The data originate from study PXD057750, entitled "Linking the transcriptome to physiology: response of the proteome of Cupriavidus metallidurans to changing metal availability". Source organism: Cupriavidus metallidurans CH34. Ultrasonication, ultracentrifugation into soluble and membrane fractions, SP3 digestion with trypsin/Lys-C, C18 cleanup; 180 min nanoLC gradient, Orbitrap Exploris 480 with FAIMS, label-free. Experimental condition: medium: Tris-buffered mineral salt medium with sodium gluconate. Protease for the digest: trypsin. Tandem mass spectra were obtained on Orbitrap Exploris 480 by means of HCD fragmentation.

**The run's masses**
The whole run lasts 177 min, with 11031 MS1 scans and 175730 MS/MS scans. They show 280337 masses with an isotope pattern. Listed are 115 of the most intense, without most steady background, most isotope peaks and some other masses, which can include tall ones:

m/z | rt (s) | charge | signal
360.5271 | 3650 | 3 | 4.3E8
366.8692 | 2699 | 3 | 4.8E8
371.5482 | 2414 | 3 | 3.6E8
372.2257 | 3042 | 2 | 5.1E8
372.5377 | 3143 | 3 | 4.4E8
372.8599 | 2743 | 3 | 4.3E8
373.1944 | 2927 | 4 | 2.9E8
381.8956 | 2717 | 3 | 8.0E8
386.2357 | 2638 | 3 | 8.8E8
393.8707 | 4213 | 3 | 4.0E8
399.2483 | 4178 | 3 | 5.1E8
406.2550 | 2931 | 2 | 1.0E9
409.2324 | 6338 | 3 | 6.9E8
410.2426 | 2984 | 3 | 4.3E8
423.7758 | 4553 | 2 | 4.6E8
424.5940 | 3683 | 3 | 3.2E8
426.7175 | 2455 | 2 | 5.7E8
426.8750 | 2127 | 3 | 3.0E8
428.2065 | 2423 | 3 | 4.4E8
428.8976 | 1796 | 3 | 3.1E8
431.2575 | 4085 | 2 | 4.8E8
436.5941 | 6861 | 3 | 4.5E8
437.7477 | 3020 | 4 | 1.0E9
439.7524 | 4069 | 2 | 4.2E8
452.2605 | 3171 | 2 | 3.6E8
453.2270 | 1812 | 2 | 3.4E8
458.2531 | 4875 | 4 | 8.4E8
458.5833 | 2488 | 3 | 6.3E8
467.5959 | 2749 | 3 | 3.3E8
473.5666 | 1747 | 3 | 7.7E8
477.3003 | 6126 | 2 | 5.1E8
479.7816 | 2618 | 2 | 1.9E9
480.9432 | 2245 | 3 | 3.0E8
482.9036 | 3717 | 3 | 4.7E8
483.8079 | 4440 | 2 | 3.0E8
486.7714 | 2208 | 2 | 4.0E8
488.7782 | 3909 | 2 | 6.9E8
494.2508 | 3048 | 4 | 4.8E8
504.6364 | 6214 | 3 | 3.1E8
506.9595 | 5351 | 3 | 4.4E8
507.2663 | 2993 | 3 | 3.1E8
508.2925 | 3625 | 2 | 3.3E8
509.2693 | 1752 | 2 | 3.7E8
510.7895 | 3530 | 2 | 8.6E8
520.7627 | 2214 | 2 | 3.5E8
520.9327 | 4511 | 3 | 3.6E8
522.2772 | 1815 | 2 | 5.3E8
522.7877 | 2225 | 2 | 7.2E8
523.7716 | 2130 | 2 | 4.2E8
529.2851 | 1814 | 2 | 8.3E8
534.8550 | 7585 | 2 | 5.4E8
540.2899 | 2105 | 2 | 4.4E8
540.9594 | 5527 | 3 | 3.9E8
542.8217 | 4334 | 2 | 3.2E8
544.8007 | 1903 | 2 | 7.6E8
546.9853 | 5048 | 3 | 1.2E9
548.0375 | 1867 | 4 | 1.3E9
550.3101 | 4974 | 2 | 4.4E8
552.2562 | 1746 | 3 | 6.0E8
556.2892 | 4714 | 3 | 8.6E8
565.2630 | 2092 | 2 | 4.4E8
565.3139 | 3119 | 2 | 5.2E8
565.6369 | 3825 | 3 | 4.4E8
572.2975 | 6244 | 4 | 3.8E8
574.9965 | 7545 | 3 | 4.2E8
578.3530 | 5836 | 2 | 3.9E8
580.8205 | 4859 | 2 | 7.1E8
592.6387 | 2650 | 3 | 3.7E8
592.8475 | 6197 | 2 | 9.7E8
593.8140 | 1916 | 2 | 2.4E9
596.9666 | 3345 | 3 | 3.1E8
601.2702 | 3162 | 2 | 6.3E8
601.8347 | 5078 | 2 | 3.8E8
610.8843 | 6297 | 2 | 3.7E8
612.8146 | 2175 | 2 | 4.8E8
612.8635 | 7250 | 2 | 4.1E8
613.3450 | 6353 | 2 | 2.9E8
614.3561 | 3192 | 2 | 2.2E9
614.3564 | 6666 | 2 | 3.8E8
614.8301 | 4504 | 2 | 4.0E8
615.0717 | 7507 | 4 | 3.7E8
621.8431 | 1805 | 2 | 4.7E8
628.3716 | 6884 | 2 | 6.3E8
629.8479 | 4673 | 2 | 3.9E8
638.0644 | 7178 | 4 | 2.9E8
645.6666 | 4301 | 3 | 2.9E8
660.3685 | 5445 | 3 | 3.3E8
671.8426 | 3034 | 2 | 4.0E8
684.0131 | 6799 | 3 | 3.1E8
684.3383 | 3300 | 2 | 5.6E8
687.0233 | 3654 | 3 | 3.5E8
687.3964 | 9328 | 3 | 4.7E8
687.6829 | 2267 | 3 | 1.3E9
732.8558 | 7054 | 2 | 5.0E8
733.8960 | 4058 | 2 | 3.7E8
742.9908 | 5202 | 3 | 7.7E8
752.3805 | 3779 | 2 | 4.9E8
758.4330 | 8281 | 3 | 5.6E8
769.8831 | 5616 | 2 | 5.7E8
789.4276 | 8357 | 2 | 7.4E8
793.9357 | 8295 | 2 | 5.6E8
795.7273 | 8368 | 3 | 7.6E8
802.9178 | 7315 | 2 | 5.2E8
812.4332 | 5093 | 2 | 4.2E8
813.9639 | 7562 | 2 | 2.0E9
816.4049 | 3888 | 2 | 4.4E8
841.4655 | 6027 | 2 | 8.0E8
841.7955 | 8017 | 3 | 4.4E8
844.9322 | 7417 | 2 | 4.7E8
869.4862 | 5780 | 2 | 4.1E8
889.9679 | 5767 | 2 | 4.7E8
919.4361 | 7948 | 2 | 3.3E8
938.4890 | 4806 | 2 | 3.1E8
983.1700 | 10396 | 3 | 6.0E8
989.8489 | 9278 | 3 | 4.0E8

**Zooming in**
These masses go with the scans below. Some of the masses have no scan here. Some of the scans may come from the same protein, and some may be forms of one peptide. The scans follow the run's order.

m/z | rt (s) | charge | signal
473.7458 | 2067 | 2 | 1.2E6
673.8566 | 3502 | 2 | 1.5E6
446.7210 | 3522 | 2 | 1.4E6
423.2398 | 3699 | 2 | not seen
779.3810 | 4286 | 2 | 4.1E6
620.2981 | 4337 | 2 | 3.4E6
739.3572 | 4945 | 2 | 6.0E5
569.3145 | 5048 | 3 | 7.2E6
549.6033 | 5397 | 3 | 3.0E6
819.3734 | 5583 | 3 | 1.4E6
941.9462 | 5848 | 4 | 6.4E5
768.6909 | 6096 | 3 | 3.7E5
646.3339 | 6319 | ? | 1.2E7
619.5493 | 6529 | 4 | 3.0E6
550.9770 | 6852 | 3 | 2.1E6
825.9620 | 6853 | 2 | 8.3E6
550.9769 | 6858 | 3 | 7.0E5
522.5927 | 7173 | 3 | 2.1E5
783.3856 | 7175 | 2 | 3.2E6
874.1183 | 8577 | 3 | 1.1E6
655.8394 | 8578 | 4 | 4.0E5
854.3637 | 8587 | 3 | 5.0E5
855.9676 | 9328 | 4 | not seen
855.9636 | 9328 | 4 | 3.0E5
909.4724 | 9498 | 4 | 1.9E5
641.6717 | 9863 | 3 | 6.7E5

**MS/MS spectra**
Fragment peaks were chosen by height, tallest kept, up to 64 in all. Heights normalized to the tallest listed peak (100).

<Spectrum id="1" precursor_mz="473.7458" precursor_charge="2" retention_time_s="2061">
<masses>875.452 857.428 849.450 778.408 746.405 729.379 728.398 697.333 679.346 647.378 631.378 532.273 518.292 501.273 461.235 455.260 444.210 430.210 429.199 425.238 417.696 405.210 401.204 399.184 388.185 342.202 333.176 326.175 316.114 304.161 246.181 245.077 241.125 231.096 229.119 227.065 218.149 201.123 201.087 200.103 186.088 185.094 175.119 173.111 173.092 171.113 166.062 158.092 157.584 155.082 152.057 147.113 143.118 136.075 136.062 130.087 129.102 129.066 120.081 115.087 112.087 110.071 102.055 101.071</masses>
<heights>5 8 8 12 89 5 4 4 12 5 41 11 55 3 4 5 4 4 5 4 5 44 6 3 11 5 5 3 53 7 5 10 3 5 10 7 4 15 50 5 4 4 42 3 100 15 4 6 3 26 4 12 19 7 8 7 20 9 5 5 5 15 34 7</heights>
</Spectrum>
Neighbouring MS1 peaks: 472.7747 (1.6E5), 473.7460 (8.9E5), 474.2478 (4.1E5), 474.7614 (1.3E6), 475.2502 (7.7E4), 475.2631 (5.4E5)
Fragment ions: {"y1 +R": 175.119, "y2 +E": 304.161, "y3 +T": 405.210, "y4 +I": 518.292, "y5 +L": 631.378, "y6 +D": 746.405, "y7 +E": 875.452, "b2 +AE": 201.087, "b3 +D": 316.114, "b4 +L": 429.199, "y1-NH3": 158.092, "y3-NH3": 388.185, "y4-NH3": 501.273, "y6-H2O": 728.398, "y6-NH3": 729.379, "y7-H2O": 857.428, "a2": 173.092, "a4": 401.204, "int(DL-CO)": 201.123, "int(ED-H2O)": 227.065, "int(DL)": 229.119, "int(TE)": 231.096, "int(ED)": 245.077, "int(DLI)": 342.202, "Imm-E": 102.055, "Imm-R-NH3": 112.087}
Call: AEDLITER [very strong, 99%]

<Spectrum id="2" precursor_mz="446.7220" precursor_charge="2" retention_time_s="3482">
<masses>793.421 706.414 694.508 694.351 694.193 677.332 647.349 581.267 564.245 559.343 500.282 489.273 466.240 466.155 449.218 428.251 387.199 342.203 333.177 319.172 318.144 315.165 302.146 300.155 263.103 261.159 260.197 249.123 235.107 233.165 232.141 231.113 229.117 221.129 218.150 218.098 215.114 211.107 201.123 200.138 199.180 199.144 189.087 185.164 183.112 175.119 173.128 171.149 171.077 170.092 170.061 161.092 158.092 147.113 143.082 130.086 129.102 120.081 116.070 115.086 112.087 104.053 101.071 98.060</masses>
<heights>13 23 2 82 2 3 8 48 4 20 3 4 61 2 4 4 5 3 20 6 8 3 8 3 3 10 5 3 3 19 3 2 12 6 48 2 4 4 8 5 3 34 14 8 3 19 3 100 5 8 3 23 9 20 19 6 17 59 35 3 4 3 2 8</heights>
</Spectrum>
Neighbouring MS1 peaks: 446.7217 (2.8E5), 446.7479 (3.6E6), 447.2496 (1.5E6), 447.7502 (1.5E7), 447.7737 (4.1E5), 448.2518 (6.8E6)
Fragment ions: {"y1 +R": 175.119, "y3 +PD": 387.199, "y4 +L": 500.282, "y5 +F": 647.349, "y1-NH3": 158.092, "a2": 218.098, "Imm-M": 104.053, "Imm-R-NH3": 112.087, "Imm-F": 120.081}
Call: NMFLPDR [strong, 90%]

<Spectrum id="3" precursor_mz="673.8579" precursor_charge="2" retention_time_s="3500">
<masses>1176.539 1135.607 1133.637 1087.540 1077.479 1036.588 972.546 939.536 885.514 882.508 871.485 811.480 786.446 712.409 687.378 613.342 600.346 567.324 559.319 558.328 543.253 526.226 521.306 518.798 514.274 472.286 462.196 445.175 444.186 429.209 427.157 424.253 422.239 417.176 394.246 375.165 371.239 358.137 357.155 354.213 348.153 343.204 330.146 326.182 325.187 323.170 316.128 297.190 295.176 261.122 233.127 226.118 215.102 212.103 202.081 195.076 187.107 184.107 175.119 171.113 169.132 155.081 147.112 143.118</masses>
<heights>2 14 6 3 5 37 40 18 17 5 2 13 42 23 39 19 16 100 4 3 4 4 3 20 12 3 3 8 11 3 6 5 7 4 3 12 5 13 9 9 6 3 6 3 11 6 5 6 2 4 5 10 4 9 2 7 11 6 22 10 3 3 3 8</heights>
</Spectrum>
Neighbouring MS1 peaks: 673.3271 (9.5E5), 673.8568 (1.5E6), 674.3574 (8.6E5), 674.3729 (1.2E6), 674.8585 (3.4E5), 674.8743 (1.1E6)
Fragment ions: {"y1 +R": 175.119, "y3 +PV": 371.239, "y4 +T": 472.286, "y6 +GA": 600.346, "y7 +S": 687.378, "y8 +V": 786.446, "y9 +V": 885.514, "y10 +S": 972.546, "y11 +Y": 1135.607, "b2 +NP": 212.103, "b3 +Y": 375.165, "b4 +S": 462.196, "y3-NH3": 354.213, "b2-NH3": 195.076, "b3-H2O": 357.155, "b3-NH3": 358.137, "b4-H2O": 444.186, "b4-NH3": 445.175, "b5-H2O": 543.253, "a2": 184.107, "int(SV)": 187.107, "int(PY-CO)": 233.127, "int(PY)": 261.122, "int(PYS-H2O)": 330.146, "int(PYS)": 348.153}
Call: NPYSVVSGATPVR [very strong, 99%]
Probable co-eluting peptide: DVPPGAVVVGNPAR (2+), giving b2 215.102, y5 514.274, y6 613.342, y7 712.409, y8 811.480, y9 882.508, y10 939.536, y11 1036.588, y12 1133.637

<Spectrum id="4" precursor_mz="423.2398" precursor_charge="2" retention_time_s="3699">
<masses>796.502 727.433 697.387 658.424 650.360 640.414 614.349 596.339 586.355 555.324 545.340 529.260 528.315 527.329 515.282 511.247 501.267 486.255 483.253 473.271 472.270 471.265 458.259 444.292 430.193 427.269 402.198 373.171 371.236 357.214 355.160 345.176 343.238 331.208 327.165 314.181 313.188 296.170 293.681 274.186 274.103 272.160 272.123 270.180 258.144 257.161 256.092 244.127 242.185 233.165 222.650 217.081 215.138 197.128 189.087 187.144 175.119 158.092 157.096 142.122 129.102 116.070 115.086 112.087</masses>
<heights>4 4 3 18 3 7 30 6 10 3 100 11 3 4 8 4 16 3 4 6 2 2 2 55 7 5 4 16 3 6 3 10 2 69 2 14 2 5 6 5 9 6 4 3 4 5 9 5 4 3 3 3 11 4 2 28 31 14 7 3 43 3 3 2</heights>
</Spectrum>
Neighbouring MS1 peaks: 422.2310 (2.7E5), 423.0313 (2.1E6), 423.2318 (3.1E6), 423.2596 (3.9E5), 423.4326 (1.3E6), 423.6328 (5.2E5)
Fragment ions: {"y5": 545.340, "b5": 529.260, "y1-H2O": 129.102, "y5-H2O": 527.329, "y6-H2O": 614.349, "b5-H2O": 511.247, "a5": 501.267, "int(NSDL)": 430.193}
Call: VNSDLIGK [moderate, 70%]

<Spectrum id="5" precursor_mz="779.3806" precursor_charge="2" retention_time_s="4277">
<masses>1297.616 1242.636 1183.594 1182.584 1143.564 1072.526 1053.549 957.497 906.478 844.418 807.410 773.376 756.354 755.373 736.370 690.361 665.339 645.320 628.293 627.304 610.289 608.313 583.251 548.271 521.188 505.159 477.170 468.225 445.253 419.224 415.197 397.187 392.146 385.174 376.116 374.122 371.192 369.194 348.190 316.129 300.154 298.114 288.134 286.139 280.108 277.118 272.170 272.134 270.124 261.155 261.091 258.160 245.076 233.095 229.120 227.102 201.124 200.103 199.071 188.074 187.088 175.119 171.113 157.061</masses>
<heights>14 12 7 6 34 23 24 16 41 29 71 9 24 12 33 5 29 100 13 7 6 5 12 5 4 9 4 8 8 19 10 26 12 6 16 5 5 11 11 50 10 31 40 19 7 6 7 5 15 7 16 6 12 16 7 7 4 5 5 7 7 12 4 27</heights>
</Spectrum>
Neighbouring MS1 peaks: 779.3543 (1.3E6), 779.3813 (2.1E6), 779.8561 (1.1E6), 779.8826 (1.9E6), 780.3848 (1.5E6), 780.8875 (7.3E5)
Fragment ions: {"y2 +NK": 261.155, "y3 +S": 348.190, "y4 +A": 419.224, "y5 +E": 548.271, "y6 +P": 645.320, "y7 +Q": 773.376, "y8 +A": 844.418, "y9 +L": 957.497, "y10 +D": 1072.526, "y11 +A": 1143.564, "y12 +V": 1242.636, "b2 +EW": 316.129, "b3 +V": 415.197, "b12": 1297.616, "y6-H2O": 627.304, "y6-NH3": 628.293, "y7-H2O": 755.373, "y7-NH3": 756.354, "b2-H2O": 298.114, "b3-H2O": 397.187, "b4-H2O": 468.225, "b5-H2O": 583.251, "a2": 288.134, "int(VA)": 171.113, "int(AQ)": 200.103, "int(DL-CO)": 201.124, "int(PE)": 227.102, "int(DL)": 229.120, "int(VAD)": 286.139, "int(ADL)": 300.154, "int(ADLA)": 371.192, "int(PEAS)": 385.174}
Call: EWVADLAQPEASNK [very strong, 99%]
Probable co-eluting peptide: MEDEFVAAGYGVNR (2+), giving y1 175.119, b2 261.091, b3 376.116, y4 445.253, b4 505.159, y5 608.313, y6 665.339, y7 736.370, y8 807.410, y9 906.478, y10 1053.549, y11 1182.584

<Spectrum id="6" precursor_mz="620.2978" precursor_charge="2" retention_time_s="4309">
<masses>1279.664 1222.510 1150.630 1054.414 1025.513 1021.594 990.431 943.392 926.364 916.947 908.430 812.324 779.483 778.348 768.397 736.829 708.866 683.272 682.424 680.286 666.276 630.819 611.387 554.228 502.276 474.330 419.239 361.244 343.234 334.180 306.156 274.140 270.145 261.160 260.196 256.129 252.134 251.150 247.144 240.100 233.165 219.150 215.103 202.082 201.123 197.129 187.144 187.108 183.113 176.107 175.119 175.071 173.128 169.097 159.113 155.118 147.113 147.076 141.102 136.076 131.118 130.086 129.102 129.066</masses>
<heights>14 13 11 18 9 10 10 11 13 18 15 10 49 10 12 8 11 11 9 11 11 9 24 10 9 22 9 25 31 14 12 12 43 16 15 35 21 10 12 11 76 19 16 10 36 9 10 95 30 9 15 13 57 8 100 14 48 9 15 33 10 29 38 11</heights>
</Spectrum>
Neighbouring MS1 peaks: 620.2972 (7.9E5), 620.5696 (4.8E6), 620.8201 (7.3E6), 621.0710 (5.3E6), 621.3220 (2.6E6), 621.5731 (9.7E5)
Fragment ions: {"y1 +K": 147.113, "y3 +PV": 343.234, "y6 +FYD": 768.397, "b2 +DV": 215.103, "y1-H2O": 129.102, "y1-NH3": 130.086, "a2": 187.108, "int(QFYD)": 554.228, "Imm-Y": 136.076}
Call: DVEQFYDPVK [strong, 90%]

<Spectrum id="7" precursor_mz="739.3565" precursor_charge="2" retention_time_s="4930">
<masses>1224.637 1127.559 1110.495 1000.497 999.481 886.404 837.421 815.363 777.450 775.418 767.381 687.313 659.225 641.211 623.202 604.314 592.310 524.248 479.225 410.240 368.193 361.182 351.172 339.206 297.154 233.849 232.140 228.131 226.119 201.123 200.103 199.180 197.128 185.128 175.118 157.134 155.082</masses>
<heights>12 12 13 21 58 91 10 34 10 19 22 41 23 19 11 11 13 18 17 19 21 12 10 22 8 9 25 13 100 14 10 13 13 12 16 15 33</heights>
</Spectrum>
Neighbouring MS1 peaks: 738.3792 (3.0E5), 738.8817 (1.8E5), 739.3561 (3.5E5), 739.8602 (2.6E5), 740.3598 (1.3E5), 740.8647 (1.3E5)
Fragment ions: {"y1 +R": 175.118, "y2 +G": 232.140, "y3 +E": 361.182, "y4 +Y": 524.248, "y5 +Y": 687.313, "y6 +Q": 815.363, "y7 +A": 886.404, "y8 +L": 999.481, "y9 +Q": 1127.559, "b4": 351.172, "b5 +Q": 479.225, "b6 +L": 592.310, "a2": 155.082, "a3": 226.119, "int(LA-CO)": 157.134, "int(LA)": 185.128, "int(AQ)": 200.103, "int(APQ)": 297.154, "int(PQL)": 339.206, "int(AAPQ)": 368.193, "int(APQL)": 410.240}
Call: [Gln->pyro-Glu]-QAAPQLAQYYEGR [very strong, 98%]

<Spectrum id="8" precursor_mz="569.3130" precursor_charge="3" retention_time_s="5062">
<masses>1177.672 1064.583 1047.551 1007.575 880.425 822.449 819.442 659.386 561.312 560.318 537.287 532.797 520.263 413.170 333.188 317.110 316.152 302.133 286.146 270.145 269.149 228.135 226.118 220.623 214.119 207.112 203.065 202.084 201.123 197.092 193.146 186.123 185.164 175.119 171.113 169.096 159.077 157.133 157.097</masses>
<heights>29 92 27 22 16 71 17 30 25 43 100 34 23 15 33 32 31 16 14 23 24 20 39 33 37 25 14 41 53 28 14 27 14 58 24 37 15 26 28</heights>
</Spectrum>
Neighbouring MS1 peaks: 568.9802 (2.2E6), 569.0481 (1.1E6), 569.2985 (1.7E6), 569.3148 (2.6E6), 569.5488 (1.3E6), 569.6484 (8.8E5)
Fragment ions: {"y1 +R": 175.119, "y3 +AS": 333.188, "y5 +NI": 560.318, "y6 +V": 659.386, "y7 +Y": 822.449, "y8 +K[Carbamidomethyl]": 1007.575, "y9 +G": 1064.583, "y9^2": 532.797, "y10 +I": 1177.672, "b2 +VN": 214.119, "b9": 1047.551, "b2-NH3": 197.092, "a2": 186.123, "int(AS)": 159.077, "int(IG)": 171.113, "int(NS)": 202.084, "int(SD)": 203.065, "int(NI)": 228.135, "int(SDL)": 316.152, "int(NSD)": 317.110}
Call: VNSDLIGK[Carbamidomethyl]YVNIASR [strong, 90%]

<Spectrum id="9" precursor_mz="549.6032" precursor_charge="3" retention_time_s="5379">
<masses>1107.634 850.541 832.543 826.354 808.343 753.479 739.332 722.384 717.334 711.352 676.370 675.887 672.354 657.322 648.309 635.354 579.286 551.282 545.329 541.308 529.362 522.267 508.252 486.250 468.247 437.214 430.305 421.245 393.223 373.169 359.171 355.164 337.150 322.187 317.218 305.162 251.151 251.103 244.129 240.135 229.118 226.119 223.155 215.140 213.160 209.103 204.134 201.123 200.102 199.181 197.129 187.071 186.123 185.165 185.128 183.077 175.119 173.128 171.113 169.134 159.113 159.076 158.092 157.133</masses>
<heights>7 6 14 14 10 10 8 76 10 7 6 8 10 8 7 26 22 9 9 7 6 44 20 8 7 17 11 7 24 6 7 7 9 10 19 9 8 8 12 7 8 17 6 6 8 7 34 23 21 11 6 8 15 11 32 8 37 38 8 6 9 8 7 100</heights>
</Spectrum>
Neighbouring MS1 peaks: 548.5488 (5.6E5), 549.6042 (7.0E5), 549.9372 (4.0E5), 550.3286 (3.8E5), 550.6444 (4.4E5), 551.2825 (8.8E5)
Fragment ions: {"y1 +R": 175.119, "y2 +F": 322.187, "y3 +A": 393.223, "y4 +E": 522.267, "y5 +L": 635.354, "y6 +S": 722.384, "b2 +DA": 187.071, "b4 +LH": 437.214, "b5 +A": 508.252, "b6 +A": 579.286, "b7 +C[Carbamidomethyl]": 739.332, "b8 +S": 826.354, "y1-NH3": 158.092, "y2-NH3": 305.162, "b8-H2O": 808.343, "a2": 159.076}
Call: DALHAAC[Carbamidomethyl]SVSLEAFR [very strong, 99%]

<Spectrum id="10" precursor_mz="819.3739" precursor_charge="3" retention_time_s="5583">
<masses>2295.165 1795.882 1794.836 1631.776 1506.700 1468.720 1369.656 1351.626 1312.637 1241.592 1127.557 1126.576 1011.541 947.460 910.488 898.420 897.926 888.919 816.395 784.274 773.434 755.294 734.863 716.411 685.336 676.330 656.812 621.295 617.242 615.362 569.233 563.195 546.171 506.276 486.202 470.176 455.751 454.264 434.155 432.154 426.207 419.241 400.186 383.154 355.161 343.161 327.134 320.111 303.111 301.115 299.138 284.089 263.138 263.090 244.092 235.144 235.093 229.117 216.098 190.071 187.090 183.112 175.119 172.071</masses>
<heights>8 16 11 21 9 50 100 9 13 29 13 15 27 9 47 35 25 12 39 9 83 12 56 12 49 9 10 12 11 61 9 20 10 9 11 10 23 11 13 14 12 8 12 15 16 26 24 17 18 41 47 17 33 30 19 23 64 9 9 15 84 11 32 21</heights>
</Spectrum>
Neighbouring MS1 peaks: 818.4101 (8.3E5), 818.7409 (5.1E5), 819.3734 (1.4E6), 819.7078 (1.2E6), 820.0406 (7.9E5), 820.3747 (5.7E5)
Fragment ions: {"y1 +R": 175.119, "y3 +ML": 419.241, "y5 +PV": 615.362, "y6 +T": 716.411, "y7 +G": 773.434, "y8 +H": 910.488, "y8^2": 455.751, "y9 +T": 1011.541, "y9^2": 506.276, "y10 +D": 1126.576, "y11 +D": 1241.592, "y11^2": 621.295, "y12 +A": 1312.637, "y12^2": 656.812, "y13 +G": 1369.656, "y13^2": 685.336, "y14 +V": 1468.720, "y14^2": 734.863, "y15 +Y": 1631.776, "y15^2": 816.395, "y16 +Y": 1794.836, "y16^2": 897.926, "y17^2 +V": 947.460, "b2 +MM": 263.090, "b3 +G": 320.111, "b4 +N": 434.155, "b5 +E": 563.195, "y13-H2O": 1351.626, "y13-H2O^2": 676.330, "y16-H2O^2": 888.919, "b5-NH3": 546.171, "a2": 235.093, "int(GN)": 172.071, "int(NE-CO)": 216.098, "int(EV)": 229.117, "int(VY-CO)": 235.144, "int(NE)": 244.092, "int(VY)": 263.138, "int(YY-CO)": 299.138, "int(GNE)": 301.115, "int(MGN)": 303.111, "int(YY)": 327.134, "int(NEV)": 343.161, "int(MGNE)": 432.154, "y16^2+i": 898.420}
Call: MMGNEVYYVGADDTHGTPVMLR [very strong, 99%]

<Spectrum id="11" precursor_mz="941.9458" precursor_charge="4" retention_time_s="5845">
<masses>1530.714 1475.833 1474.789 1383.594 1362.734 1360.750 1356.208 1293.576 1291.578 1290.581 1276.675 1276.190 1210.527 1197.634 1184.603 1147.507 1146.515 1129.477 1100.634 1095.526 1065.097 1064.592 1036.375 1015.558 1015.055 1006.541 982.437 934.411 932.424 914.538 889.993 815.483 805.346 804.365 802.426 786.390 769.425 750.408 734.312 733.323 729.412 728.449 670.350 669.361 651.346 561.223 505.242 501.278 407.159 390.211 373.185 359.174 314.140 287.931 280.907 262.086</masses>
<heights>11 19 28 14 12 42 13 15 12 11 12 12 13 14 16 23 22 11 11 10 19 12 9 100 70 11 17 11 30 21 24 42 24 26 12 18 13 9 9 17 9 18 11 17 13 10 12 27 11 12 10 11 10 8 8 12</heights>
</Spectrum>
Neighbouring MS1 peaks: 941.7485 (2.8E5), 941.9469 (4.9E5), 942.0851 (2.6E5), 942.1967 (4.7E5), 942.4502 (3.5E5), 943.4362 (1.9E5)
Fragment ions: {"y7": 728.449, "y8 +S": 815.483, "y9 +V": 914.538, "y11 +SV": 1100.634, "y13 +PY": 1360.750, "y14 +N": 1474.789, "y19^2": 1015.055, "y20^2 +V": 1064.592, "b3 +DQY": 407.159, "y19-NH3^2": 1006.541, "b9-H2O": 1036.375, "y19^2+i": 1015.558, "y20^2+i": 1065.097}
Call: DQYGDSC[Carbamidomethyl]EVC[Carbamidomethyl]GTTYVPTDLKNPYSVVSGATPVRK with an M+1 precursor [strong, 90%]

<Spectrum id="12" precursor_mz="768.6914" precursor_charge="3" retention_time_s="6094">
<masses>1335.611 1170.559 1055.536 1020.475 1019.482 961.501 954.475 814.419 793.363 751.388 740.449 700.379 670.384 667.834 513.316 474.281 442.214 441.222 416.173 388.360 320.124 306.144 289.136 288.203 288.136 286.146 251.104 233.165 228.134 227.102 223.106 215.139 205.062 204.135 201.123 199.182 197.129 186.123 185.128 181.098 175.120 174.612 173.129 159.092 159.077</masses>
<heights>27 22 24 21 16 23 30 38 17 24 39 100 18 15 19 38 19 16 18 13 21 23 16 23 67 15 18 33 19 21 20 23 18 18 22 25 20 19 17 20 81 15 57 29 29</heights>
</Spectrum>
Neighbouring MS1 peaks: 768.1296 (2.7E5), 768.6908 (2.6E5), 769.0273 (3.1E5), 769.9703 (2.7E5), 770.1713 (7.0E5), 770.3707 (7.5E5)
Fragment ions: {"y1 +R": 175.120, "y2 +L": 288.203, "y3 +W": 474.281, "y5 +PE": 700.379, "y6 +N": 814.419, "y11": 1335.611, "y13^2 +SY": 793.363, "b2 +GT": 159.077, "b3 +F": 306.144, "y8-CH4SO": 954.475, "y10-CH4SO": 1170.559, "b3-H2O": 288.136, "Imm-W": 159.092}
Call: GTFITAQSYTDTGM[Oxidation]NPEWLR [strong, 90%]

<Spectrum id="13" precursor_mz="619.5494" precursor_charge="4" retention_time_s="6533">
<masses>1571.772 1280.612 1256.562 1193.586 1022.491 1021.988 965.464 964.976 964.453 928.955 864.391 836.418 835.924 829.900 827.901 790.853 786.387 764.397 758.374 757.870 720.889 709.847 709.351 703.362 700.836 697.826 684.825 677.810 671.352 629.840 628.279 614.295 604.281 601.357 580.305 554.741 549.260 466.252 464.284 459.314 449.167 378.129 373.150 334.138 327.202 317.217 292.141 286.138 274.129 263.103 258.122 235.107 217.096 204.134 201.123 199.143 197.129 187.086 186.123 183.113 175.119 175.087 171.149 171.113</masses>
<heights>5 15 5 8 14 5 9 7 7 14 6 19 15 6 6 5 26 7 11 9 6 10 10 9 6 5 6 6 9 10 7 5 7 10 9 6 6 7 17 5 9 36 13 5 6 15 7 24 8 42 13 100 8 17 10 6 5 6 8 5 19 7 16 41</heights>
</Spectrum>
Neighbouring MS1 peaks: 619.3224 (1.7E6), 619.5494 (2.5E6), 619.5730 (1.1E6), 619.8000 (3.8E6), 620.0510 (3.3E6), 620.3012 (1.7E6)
Fragment ions: {"y2 +GK": 204.134, "y3 +I": 317.217, "y4 +F": 464.284, "y5 +H": 601.357, "y5^3": 201.123, "y6 +Y": 764.397, "y10": 1193.586, "y11 +S": 1280.612, "y12^2 +H": 709.351, "y13^2 +P": 757.870, "y14 +G": 1571.772, "y14^2": 786.387, "y15^2 +V": 835.924, "y16^2 +W": 928.955, "y18^2 +DA": 1021.988, "b2 +GI": 171.113, "b3 +D": 286.138, "y2-H2O": 186.123, "y12-NH3^2": 700.836, "int(GPH)": 292.141, "int(FDA)": 334.138, "int(DAW)": 373.150, "int(DFD)": 378.129, "int(DFDA)": 449.167, "y12^2+i": 709.847, "y13^2+i": 758.374}
Call: GIDFDAWVGPHSTAEQYHFIGK [very strong, 99%]

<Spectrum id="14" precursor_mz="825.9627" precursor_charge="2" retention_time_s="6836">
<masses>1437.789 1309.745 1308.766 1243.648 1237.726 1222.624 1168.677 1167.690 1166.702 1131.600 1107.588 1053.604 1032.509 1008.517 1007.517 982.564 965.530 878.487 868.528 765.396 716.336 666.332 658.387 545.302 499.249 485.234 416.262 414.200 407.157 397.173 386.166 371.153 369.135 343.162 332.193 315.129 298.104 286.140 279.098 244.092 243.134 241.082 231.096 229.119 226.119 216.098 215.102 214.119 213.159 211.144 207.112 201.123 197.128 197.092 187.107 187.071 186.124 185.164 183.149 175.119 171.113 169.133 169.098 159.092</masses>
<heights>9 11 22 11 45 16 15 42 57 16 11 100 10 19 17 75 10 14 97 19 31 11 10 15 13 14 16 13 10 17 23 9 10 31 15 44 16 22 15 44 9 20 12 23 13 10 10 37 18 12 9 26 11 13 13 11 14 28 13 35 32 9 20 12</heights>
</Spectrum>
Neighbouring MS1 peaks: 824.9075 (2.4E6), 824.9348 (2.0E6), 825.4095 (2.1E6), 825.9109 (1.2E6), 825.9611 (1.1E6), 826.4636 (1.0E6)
Fragment ions: {"y1 +R": 175.119, "y3 +QL": 416.262, "y4 +E": 545.302, "y5 +L": 658.387, "y7 +PL": 868.528, "y8 +N": 982.564, "y9 +A": 1053.604, "y10 +L": 1166.702, "y11 +A": 1237.726, "y12 +A": 1308.766, "y13 +E": 1437.789, "b2 +VN": 214.119, "b3 +E": 343.162, "b4 +A": 414.200, "b5 +A": 485.234, "y8-NH3": 965.530, "b2-NH3": 197.092, "b4-NH3": 397.173, "b8-H2O": 765.396, "a2": 186.124, "int(PL-CO)": 183.149, "int(PL)": 211.144, "int(NE-CO)": 216.098, "int(LE)": 243.134, "int(NE)": 244.092, "int(NEA)": 315.129, "int(NEAA)": 386.166}
Call: VNEAALANPLLEQLR [very strong, 99%]

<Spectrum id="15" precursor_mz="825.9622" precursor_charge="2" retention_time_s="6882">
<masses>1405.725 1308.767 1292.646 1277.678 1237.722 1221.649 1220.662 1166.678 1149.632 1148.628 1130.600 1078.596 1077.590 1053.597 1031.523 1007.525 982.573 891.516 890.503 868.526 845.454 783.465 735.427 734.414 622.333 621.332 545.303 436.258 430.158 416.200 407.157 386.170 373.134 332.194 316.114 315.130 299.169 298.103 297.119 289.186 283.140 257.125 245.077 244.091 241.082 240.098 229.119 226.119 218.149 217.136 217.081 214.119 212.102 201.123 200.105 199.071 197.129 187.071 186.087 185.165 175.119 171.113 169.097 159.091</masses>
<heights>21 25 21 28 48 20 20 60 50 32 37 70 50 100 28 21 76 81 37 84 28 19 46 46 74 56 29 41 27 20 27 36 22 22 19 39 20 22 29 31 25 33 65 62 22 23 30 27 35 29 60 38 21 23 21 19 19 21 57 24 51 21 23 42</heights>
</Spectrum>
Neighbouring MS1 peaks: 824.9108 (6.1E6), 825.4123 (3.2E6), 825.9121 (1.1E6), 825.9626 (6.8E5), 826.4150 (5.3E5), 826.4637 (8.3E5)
Same precursor as scan 14. Recurring here: that scan's y1, y4, y7, y8, y9, y10, y11 and y12.
Fragment ions: {"y1 +R": 175.119, "y4 +EQL": 545.303, "y7 +PLL": 868.526, "y8 +N": 982.573, "y9 +A": 1053.597, "y10 +L": 1166.678, "y11 +A": 1237.722, "y12 +A": 1308.767, "b2 +VN": 214.119, "int(ANP)": 283.140, "int(NEA-H2O)": 297.119, "int(LAN)": 299.169, "int(NEA)": 315.130, "int(NEAA)": 386.170}
Call: VNEAALANPLLEQLR [very strong, 99%]
Probable co-eluting peptide: DEQGAAWGVIGQFAAK (2+), giving y2 218.149, b2 245.077, y3 289.186, b3 373.134, b4 430.158, y4 436.258, y6 621.332, y9 890.503

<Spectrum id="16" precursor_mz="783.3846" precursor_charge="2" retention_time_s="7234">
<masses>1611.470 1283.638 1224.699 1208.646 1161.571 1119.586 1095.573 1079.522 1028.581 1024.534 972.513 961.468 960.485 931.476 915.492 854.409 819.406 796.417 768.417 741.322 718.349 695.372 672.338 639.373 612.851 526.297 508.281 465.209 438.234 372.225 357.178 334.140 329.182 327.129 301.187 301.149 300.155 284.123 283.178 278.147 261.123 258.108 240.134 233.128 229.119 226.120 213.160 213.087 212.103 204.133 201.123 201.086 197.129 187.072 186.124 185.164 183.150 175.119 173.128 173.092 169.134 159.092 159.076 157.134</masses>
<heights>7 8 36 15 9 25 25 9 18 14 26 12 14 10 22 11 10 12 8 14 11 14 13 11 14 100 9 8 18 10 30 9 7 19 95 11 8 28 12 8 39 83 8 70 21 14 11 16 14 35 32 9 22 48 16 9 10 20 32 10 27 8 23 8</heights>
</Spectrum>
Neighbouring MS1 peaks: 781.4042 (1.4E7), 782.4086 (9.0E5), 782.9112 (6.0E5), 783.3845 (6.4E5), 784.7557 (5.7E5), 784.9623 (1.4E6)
Fragment ions: {"y2 +GK": 204.133, "y3 +P": 301.187, "y4 +A": 372.225, "y6 +PG": 526.297, "y7 +I": 639.373, "y8 +E": 768.417, "y9 +F": 915.492, "y10 +G": 972.513, "y11 +F": 1119.586, "b2 +DA": 187.072, "b3 +P": 284.123, "y2-H2O": 186.124, "y3-H2O": 283.178, "a2": 159.076, "int(PGA)": 226.120, "int(GFE)": 334.140, "int(PYFG)": 465.209, "int(PYFGFE)": 741.322}
Call: DAPYFGFEIPGAPGK [very strong, 99%]

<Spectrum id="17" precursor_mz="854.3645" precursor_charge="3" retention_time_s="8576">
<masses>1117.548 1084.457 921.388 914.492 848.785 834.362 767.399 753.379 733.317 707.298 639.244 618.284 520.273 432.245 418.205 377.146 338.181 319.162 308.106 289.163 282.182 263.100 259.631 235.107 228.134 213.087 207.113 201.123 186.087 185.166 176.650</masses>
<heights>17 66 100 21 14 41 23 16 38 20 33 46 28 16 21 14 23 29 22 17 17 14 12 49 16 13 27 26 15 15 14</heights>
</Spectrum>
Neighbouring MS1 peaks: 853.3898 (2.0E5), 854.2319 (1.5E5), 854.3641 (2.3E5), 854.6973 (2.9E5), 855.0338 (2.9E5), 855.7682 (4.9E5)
Fragment ions: {"y2 +NR": 289.163, "y3 +E": 418.205, "y5 +AE": 618.284, "y6 +D": 733.317, "y7 +T": 834.362, "y8 +S": 921.388, "y9 +Y": 1084.457, "b2 +DF": 263.100, "b5 +DNF": 639.244, "a2": 235.107, "int(FDN)": 377.146}
Call: DFDNFLVSFDNYYSTDAEENR [strong, 90%]

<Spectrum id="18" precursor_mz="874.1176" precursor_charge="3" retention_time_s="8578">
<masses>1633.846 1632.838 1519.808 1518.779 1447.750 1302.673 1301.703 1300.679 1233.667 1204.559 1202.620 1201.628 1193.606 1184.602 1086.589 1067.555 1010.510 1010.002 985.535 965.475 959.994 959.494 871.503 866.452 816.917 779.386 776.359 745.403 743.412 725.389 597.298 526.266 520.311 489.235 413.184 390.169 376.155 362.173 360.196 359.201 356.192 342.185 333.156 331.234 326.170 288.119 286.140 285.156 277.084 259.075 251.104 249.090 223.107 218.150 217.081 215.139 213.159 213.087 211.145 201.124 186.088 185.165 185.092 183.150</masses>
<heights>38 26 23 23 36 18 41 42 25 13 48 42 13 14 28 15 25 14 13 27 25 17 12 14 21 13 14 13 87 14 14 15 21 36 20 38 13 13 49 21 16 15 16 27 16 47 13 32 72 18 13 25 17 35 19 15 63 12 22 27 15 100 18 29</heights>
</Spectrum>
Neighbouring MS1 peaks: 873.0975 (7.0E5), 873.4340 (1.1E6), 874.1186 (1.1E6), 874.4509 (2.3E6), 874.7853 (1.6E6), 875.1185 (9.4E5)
Fragment ions: {"y2 +AK": 218.150, "y3 +L": 331.234, "y6 +PWE": 743.412, "y7 +K": 871.503, "y8 +N": 985.535, "y9 +T": 1086.589, "y10 +D": 1201.628, "y11 +V": 1300.679, "y12 +F": 1447.750, "y13 +A": 1518.779, "y14 +N": 1632.838, "y14^2": 816.917, "y15^2 +V": 866.452, "y17^2 +DA": 959.494, "y18^2 +T": 1010.002, "b2 +LV": 213.159, "b3 +M[Oxidation]": 360.196, "b4 +E": 489.235, "y2-NH3": 201.124, "y6-H2O": 725.389, "y10-NH3": 1184.602, "b3-H2O": 342.185, "b21-NH3^2": 1193.606, "a2": 185.165, "int(NA)": 186.088, "int(LT)": 215.139, "int(TD)": 217.081, "int(M[Oxidation]E-CO)": 249.090, "int(M[Oxidation]E-H2O)": 259.075, "int(M[Oxidation]E)": 277.084, "int(AVN)": 285.156, "int(DAV)": 286.140, "int(TDA)": 288.119, "int(NAF)": 333.156, "int(AVNA)": 356.192, "int(FVD)": 362.173, "int(VM[Oxidation]E)": 376.155, "int(M[Oxidation]EL)": 390.169, "int(PWEL)": 526.266, "int(PWELA)": 597.298, "y17^2+i": 959.994, "y18^2+i": 1010.510, "y14+i": 1633.846}
Call: LVM[Oxidation]ELTDAVNAFVDTNKPWELAK [very strong, 99%]

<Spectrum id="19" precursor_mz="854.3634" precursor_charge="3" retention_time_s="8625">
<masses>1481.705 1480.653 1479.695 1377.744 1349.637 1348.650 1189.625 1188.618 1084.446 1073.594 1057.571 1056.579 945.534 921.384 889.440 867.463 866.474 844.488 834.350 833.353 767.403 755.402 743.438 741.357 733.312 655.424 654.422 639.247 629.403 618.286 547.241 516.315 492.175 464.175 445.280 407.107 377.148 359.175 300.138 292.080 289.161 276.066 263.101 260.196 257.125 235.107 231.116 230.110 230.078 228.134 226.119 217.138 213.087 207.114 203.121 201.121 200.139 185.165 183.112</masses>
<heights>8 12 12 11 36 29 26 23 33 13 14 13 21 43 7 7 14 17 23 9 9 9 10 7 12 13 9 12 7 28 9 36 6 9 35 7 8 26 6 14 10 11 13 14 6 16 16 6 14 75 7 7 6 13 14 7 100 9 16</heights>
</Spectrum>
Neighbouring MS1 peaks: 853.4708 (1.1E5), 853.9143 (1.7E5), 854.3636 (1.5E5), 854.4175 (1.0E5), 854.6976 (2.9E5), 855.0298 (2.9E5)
The same precursor as scan 17. Recurring here: scan 17's b2, b5, y2, y5, y6, y7, y8 and y9.
Fragment ions: {"y2 +NR": 289.161, "y4 +EE": 547.241, "y5 +A": 618.286, "y6 +D": 733.312, "y7 +T": 834.350, "y8 +S": 921.384, "y9 +Y": 1084.446, "b2 +DF": 263.101, "b4 +DN": 492.175, "b5 +F": 639.247, "a2": 235.107, "a4": 464.175}
Call: DFDNFLVSFDNYYSTDAEENR [very strong, 99%]

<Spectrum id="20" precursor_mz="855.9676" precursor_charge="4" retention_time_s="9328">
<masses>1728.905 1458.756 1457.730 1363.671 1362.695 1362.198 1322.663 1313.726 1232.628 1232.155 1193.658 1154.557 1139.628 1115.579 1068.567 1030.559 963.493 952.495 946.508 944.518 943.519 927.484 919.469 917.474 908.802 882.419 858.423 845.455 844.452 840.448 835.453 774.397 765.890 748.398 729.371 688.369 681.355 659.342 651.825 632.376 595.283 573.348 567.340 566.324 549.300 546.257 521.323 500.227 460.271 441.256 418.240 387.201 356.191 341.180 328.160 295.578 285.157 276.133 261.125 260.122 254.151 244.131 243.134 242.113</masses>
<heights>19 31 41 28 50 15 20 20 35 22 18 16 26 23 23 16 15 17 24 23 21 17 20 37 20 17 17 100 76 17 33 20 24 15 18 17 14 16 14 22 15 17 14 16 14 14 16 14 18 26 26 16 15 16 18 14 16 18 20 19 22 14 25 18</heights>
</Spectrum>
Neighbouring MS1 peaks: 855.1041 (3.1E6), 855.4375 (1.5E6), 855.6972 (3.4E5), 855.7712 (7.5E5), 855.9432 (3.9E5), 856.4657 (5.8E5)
Fragment ions: {"y3 +WVR": 460.271, "y4 +I": 573.348, "y5 +D": 688.369, "y7 +QT": 917.474, "y8 +I": 1030.559, "y10 +EY": 1322.663, "y14": 1728.905, "y27^4": 774.397, "b18^2": 943.519, "b6-H2O": 567.340}
Call: ILVTSALPYANGQIHIGHLVEYIQTDIWVR with an M+1 precursor [moderate, 80%] or ILVTSALPYAN[Deamidated]GQIHIGHLVEYIQTDIWVR [very weak, 5%]

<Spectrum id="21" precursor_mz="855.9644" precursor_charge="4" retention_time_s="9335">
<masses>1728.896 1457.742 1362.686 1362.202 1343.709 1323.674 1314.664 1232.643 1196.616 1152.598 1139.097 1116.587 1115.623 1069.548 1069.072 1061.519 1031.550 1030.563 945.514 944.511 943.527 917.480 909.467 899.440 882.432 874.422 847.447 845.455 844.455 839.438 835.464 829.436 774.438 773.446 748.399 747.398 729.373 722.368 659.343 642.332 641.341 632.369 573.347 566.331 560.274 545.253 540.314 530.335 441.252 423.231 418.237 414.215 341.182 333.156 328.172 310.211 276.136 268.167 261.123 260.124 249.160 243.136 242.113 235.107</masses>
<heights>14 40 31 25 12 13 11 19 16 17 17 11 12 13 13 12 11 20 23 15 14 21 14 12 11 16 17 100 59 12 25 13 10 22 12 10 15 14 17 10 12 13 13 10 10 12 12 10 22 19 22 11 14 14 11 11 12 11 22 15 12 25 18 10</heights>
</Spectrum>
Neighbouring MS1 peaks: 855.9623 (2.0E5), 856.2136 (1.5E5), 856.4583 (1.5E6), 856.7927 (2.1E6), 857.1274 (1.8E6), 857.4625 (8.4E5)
Fragment ions: {"y4": 573.347, "y7 +QTD": 917.480, "y8 +I": 1030.563, "y14": 1728.896, "y19^2": 1139.097, "y20^2 +N[Deamidated]": 1196.616, "y23^2 +PYA": 1362.202}
Call: ILVTSALPYAN[Deamidated]GQIHIGHLVEYIQTDIWVR [weak, 55%]

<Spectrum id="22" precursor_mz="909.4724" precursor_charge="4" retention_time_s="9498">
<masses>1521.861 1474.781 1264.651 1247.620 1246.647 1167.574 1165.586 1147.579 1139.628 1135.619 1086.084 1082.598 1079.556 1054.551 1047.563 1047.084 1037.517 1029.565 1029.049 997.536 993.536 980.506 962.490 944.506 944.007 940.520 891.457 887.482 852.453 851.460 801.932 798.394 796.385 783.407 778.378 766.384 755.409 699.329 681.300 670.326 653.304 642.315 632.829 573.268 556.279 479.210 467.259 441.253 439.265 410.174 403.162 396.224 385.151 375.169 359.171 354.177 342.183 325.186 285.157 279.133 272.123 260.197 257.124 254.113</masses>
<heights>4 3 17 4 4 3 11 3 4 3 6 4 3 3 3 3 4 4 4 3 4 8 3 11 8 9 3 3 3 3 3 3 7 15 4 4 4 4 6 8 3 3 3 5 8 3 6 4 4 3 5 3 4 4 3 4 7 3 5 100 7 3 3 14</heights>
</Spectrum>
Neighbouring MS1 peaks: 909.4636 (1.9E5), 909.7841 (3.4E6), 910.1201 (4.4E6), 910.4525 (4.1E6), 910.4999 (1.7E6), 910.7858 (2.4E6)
Fragment ions: {"y18^2": 1079.556, "y21^2 +EQL": 1264.651, "b8": 783.407, "b10 +PL": 993.536, "b8-NH3": 766.384, "a8": 755.409}
Call: VNEAALANPLLEQLRQAAPQLAQYYEGREYSK with an M+1 precursor [weak, 40%]

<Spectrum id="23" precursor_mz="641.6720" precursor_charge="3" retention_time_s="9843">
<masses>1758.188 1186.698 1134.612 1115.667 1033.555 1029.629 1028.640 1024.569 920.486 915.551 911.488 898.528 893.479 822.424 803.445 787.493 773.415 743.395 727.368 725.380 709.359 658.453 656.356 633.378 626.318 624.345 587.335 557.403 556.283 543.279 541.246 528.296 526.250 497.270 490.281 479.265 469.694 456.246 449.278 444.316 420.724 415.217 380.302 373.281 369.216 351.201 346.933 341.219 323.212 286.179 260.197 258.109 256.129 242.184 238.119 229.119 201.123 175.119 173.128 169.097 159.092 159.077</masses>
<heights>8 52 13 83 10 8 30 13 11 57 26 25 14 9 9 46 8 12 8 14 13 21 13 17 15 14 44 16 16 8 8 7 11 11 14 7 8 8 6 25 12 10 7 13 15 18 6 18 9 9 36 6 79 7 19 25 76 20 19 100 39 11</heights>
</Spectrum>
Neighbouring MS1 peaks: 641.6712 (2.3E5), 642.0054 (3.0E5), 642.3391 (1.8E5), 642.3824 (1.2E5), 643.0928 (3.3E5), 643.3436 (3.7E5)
Fragment ions: {"y1 +R": 175.119, "y4 +AML": 490.281, "y5 +P": 587.335, "y6 +W": 773.415, "y7 +F": 920.486, "y8 +L": 1033.555, "y9 +T": 1134.612, "b2 +DI": 229.119, "a2": 201.123, "Imm-W": 159.092}
Call: DILYFHTLFWPAMLR [very strong, 98%]

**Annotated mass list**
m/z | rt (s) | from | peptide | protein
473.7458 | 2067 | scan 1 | AEDLITER | metG
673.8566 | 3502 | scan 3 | NPYSVVSGATPVR | metG
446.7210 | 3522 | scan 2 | NMFLPDR | metG
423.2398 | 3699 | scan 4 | VNSDLIGK (uncertain) | metG, if the peptide is right
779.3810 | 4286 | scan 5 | EWVADLAQPEASNK | metG
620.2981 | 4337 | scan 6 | DVEQFYDPVK | metG
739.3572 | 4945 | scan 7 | [Gln->pyro-Glu]-QAAPQLAQYYEGR | metG
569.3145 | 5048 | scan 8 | VNSDLIGK[Carbamidomethyl]YVNIASR | metG
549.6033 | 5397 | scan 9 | DALHAAC[Carbamidomethyl]SVSLEAFR | metG
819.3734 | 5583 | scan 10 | MMGNEVYYVGADDTHGTPVMLR | metG
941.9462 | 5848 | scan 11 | DQYGDSC[Carbamidomethyl]EVC[Carbamidomethyl]GTTYVPTDLKNPYSVVSGATPVRK with an M+1 precursor | metG
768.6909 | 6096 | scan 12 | GTFITAQSYTDTGM[Oxidation]NPEWLR | metG
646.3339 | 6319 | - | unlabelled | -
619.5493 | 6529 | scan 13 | GIDFDAWVGPHSTAEQYHFIGK | metG
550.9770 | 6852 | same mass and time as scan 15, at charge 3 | VNEAALANPLLEQLR | metG
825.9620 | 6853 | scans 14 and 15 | VNEAALANPLLEQLR | metG
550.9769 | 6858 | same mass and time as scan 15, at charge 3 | VNEAALANPLLEQLR | metG
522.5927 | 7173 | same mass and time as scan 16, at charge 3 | DAPYFGFEIPGAPGK | metG
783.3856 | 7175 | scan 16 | DAPYFGFEIPGAPGK | metG
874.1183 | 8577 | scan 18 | LVM[Oxidation]ELTDAVNAFVDTNKPWELAK | metG
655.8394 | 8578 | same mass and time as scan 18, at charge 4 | LVM[Oxidation]ELTDAVNAFVDTNKPWELAK | metG
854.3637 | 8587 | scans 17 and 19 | DFDNFLVSFDNYYSTDAEENR | metG
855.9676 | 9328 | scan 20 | ILVTSALPYANGQIHIGHLVEYIQTDIWVR with an M+1 precursor (uncertain) | metG
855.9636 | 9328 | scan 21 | ILVTSALPYAN[Deamidated]GQIHIGHLVEYIQTDIWVR (uncertain) | metG, if the peptide is right
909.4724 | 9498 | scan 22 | VNEAALANPLLEQLRQAAPQLAQYYEGREYSK with an M+1 precursor (only a guess) | metG, if the peptide is right
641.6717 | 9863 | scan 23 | DILYFHTLFWPAMLR | metG

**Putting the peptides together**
- Scans 1, 2, 3, 5, 6, 7, 8, 9, 10, 11, 12, 13, 14, 15, 16, 17, 18, 19, 20 and 23: 18 peptides of Methionine--tRNA ligase (metG, Q1LJN4). These scans cover residues 6-35, 39-60, 82-102, 114-138, 151-184, 204-217, 239-253, 277-313, 341-360, 385-399, 412-439, 447-469 and 475-489 of its 690 residues. Scans 4, 21 and 22 may belong here too.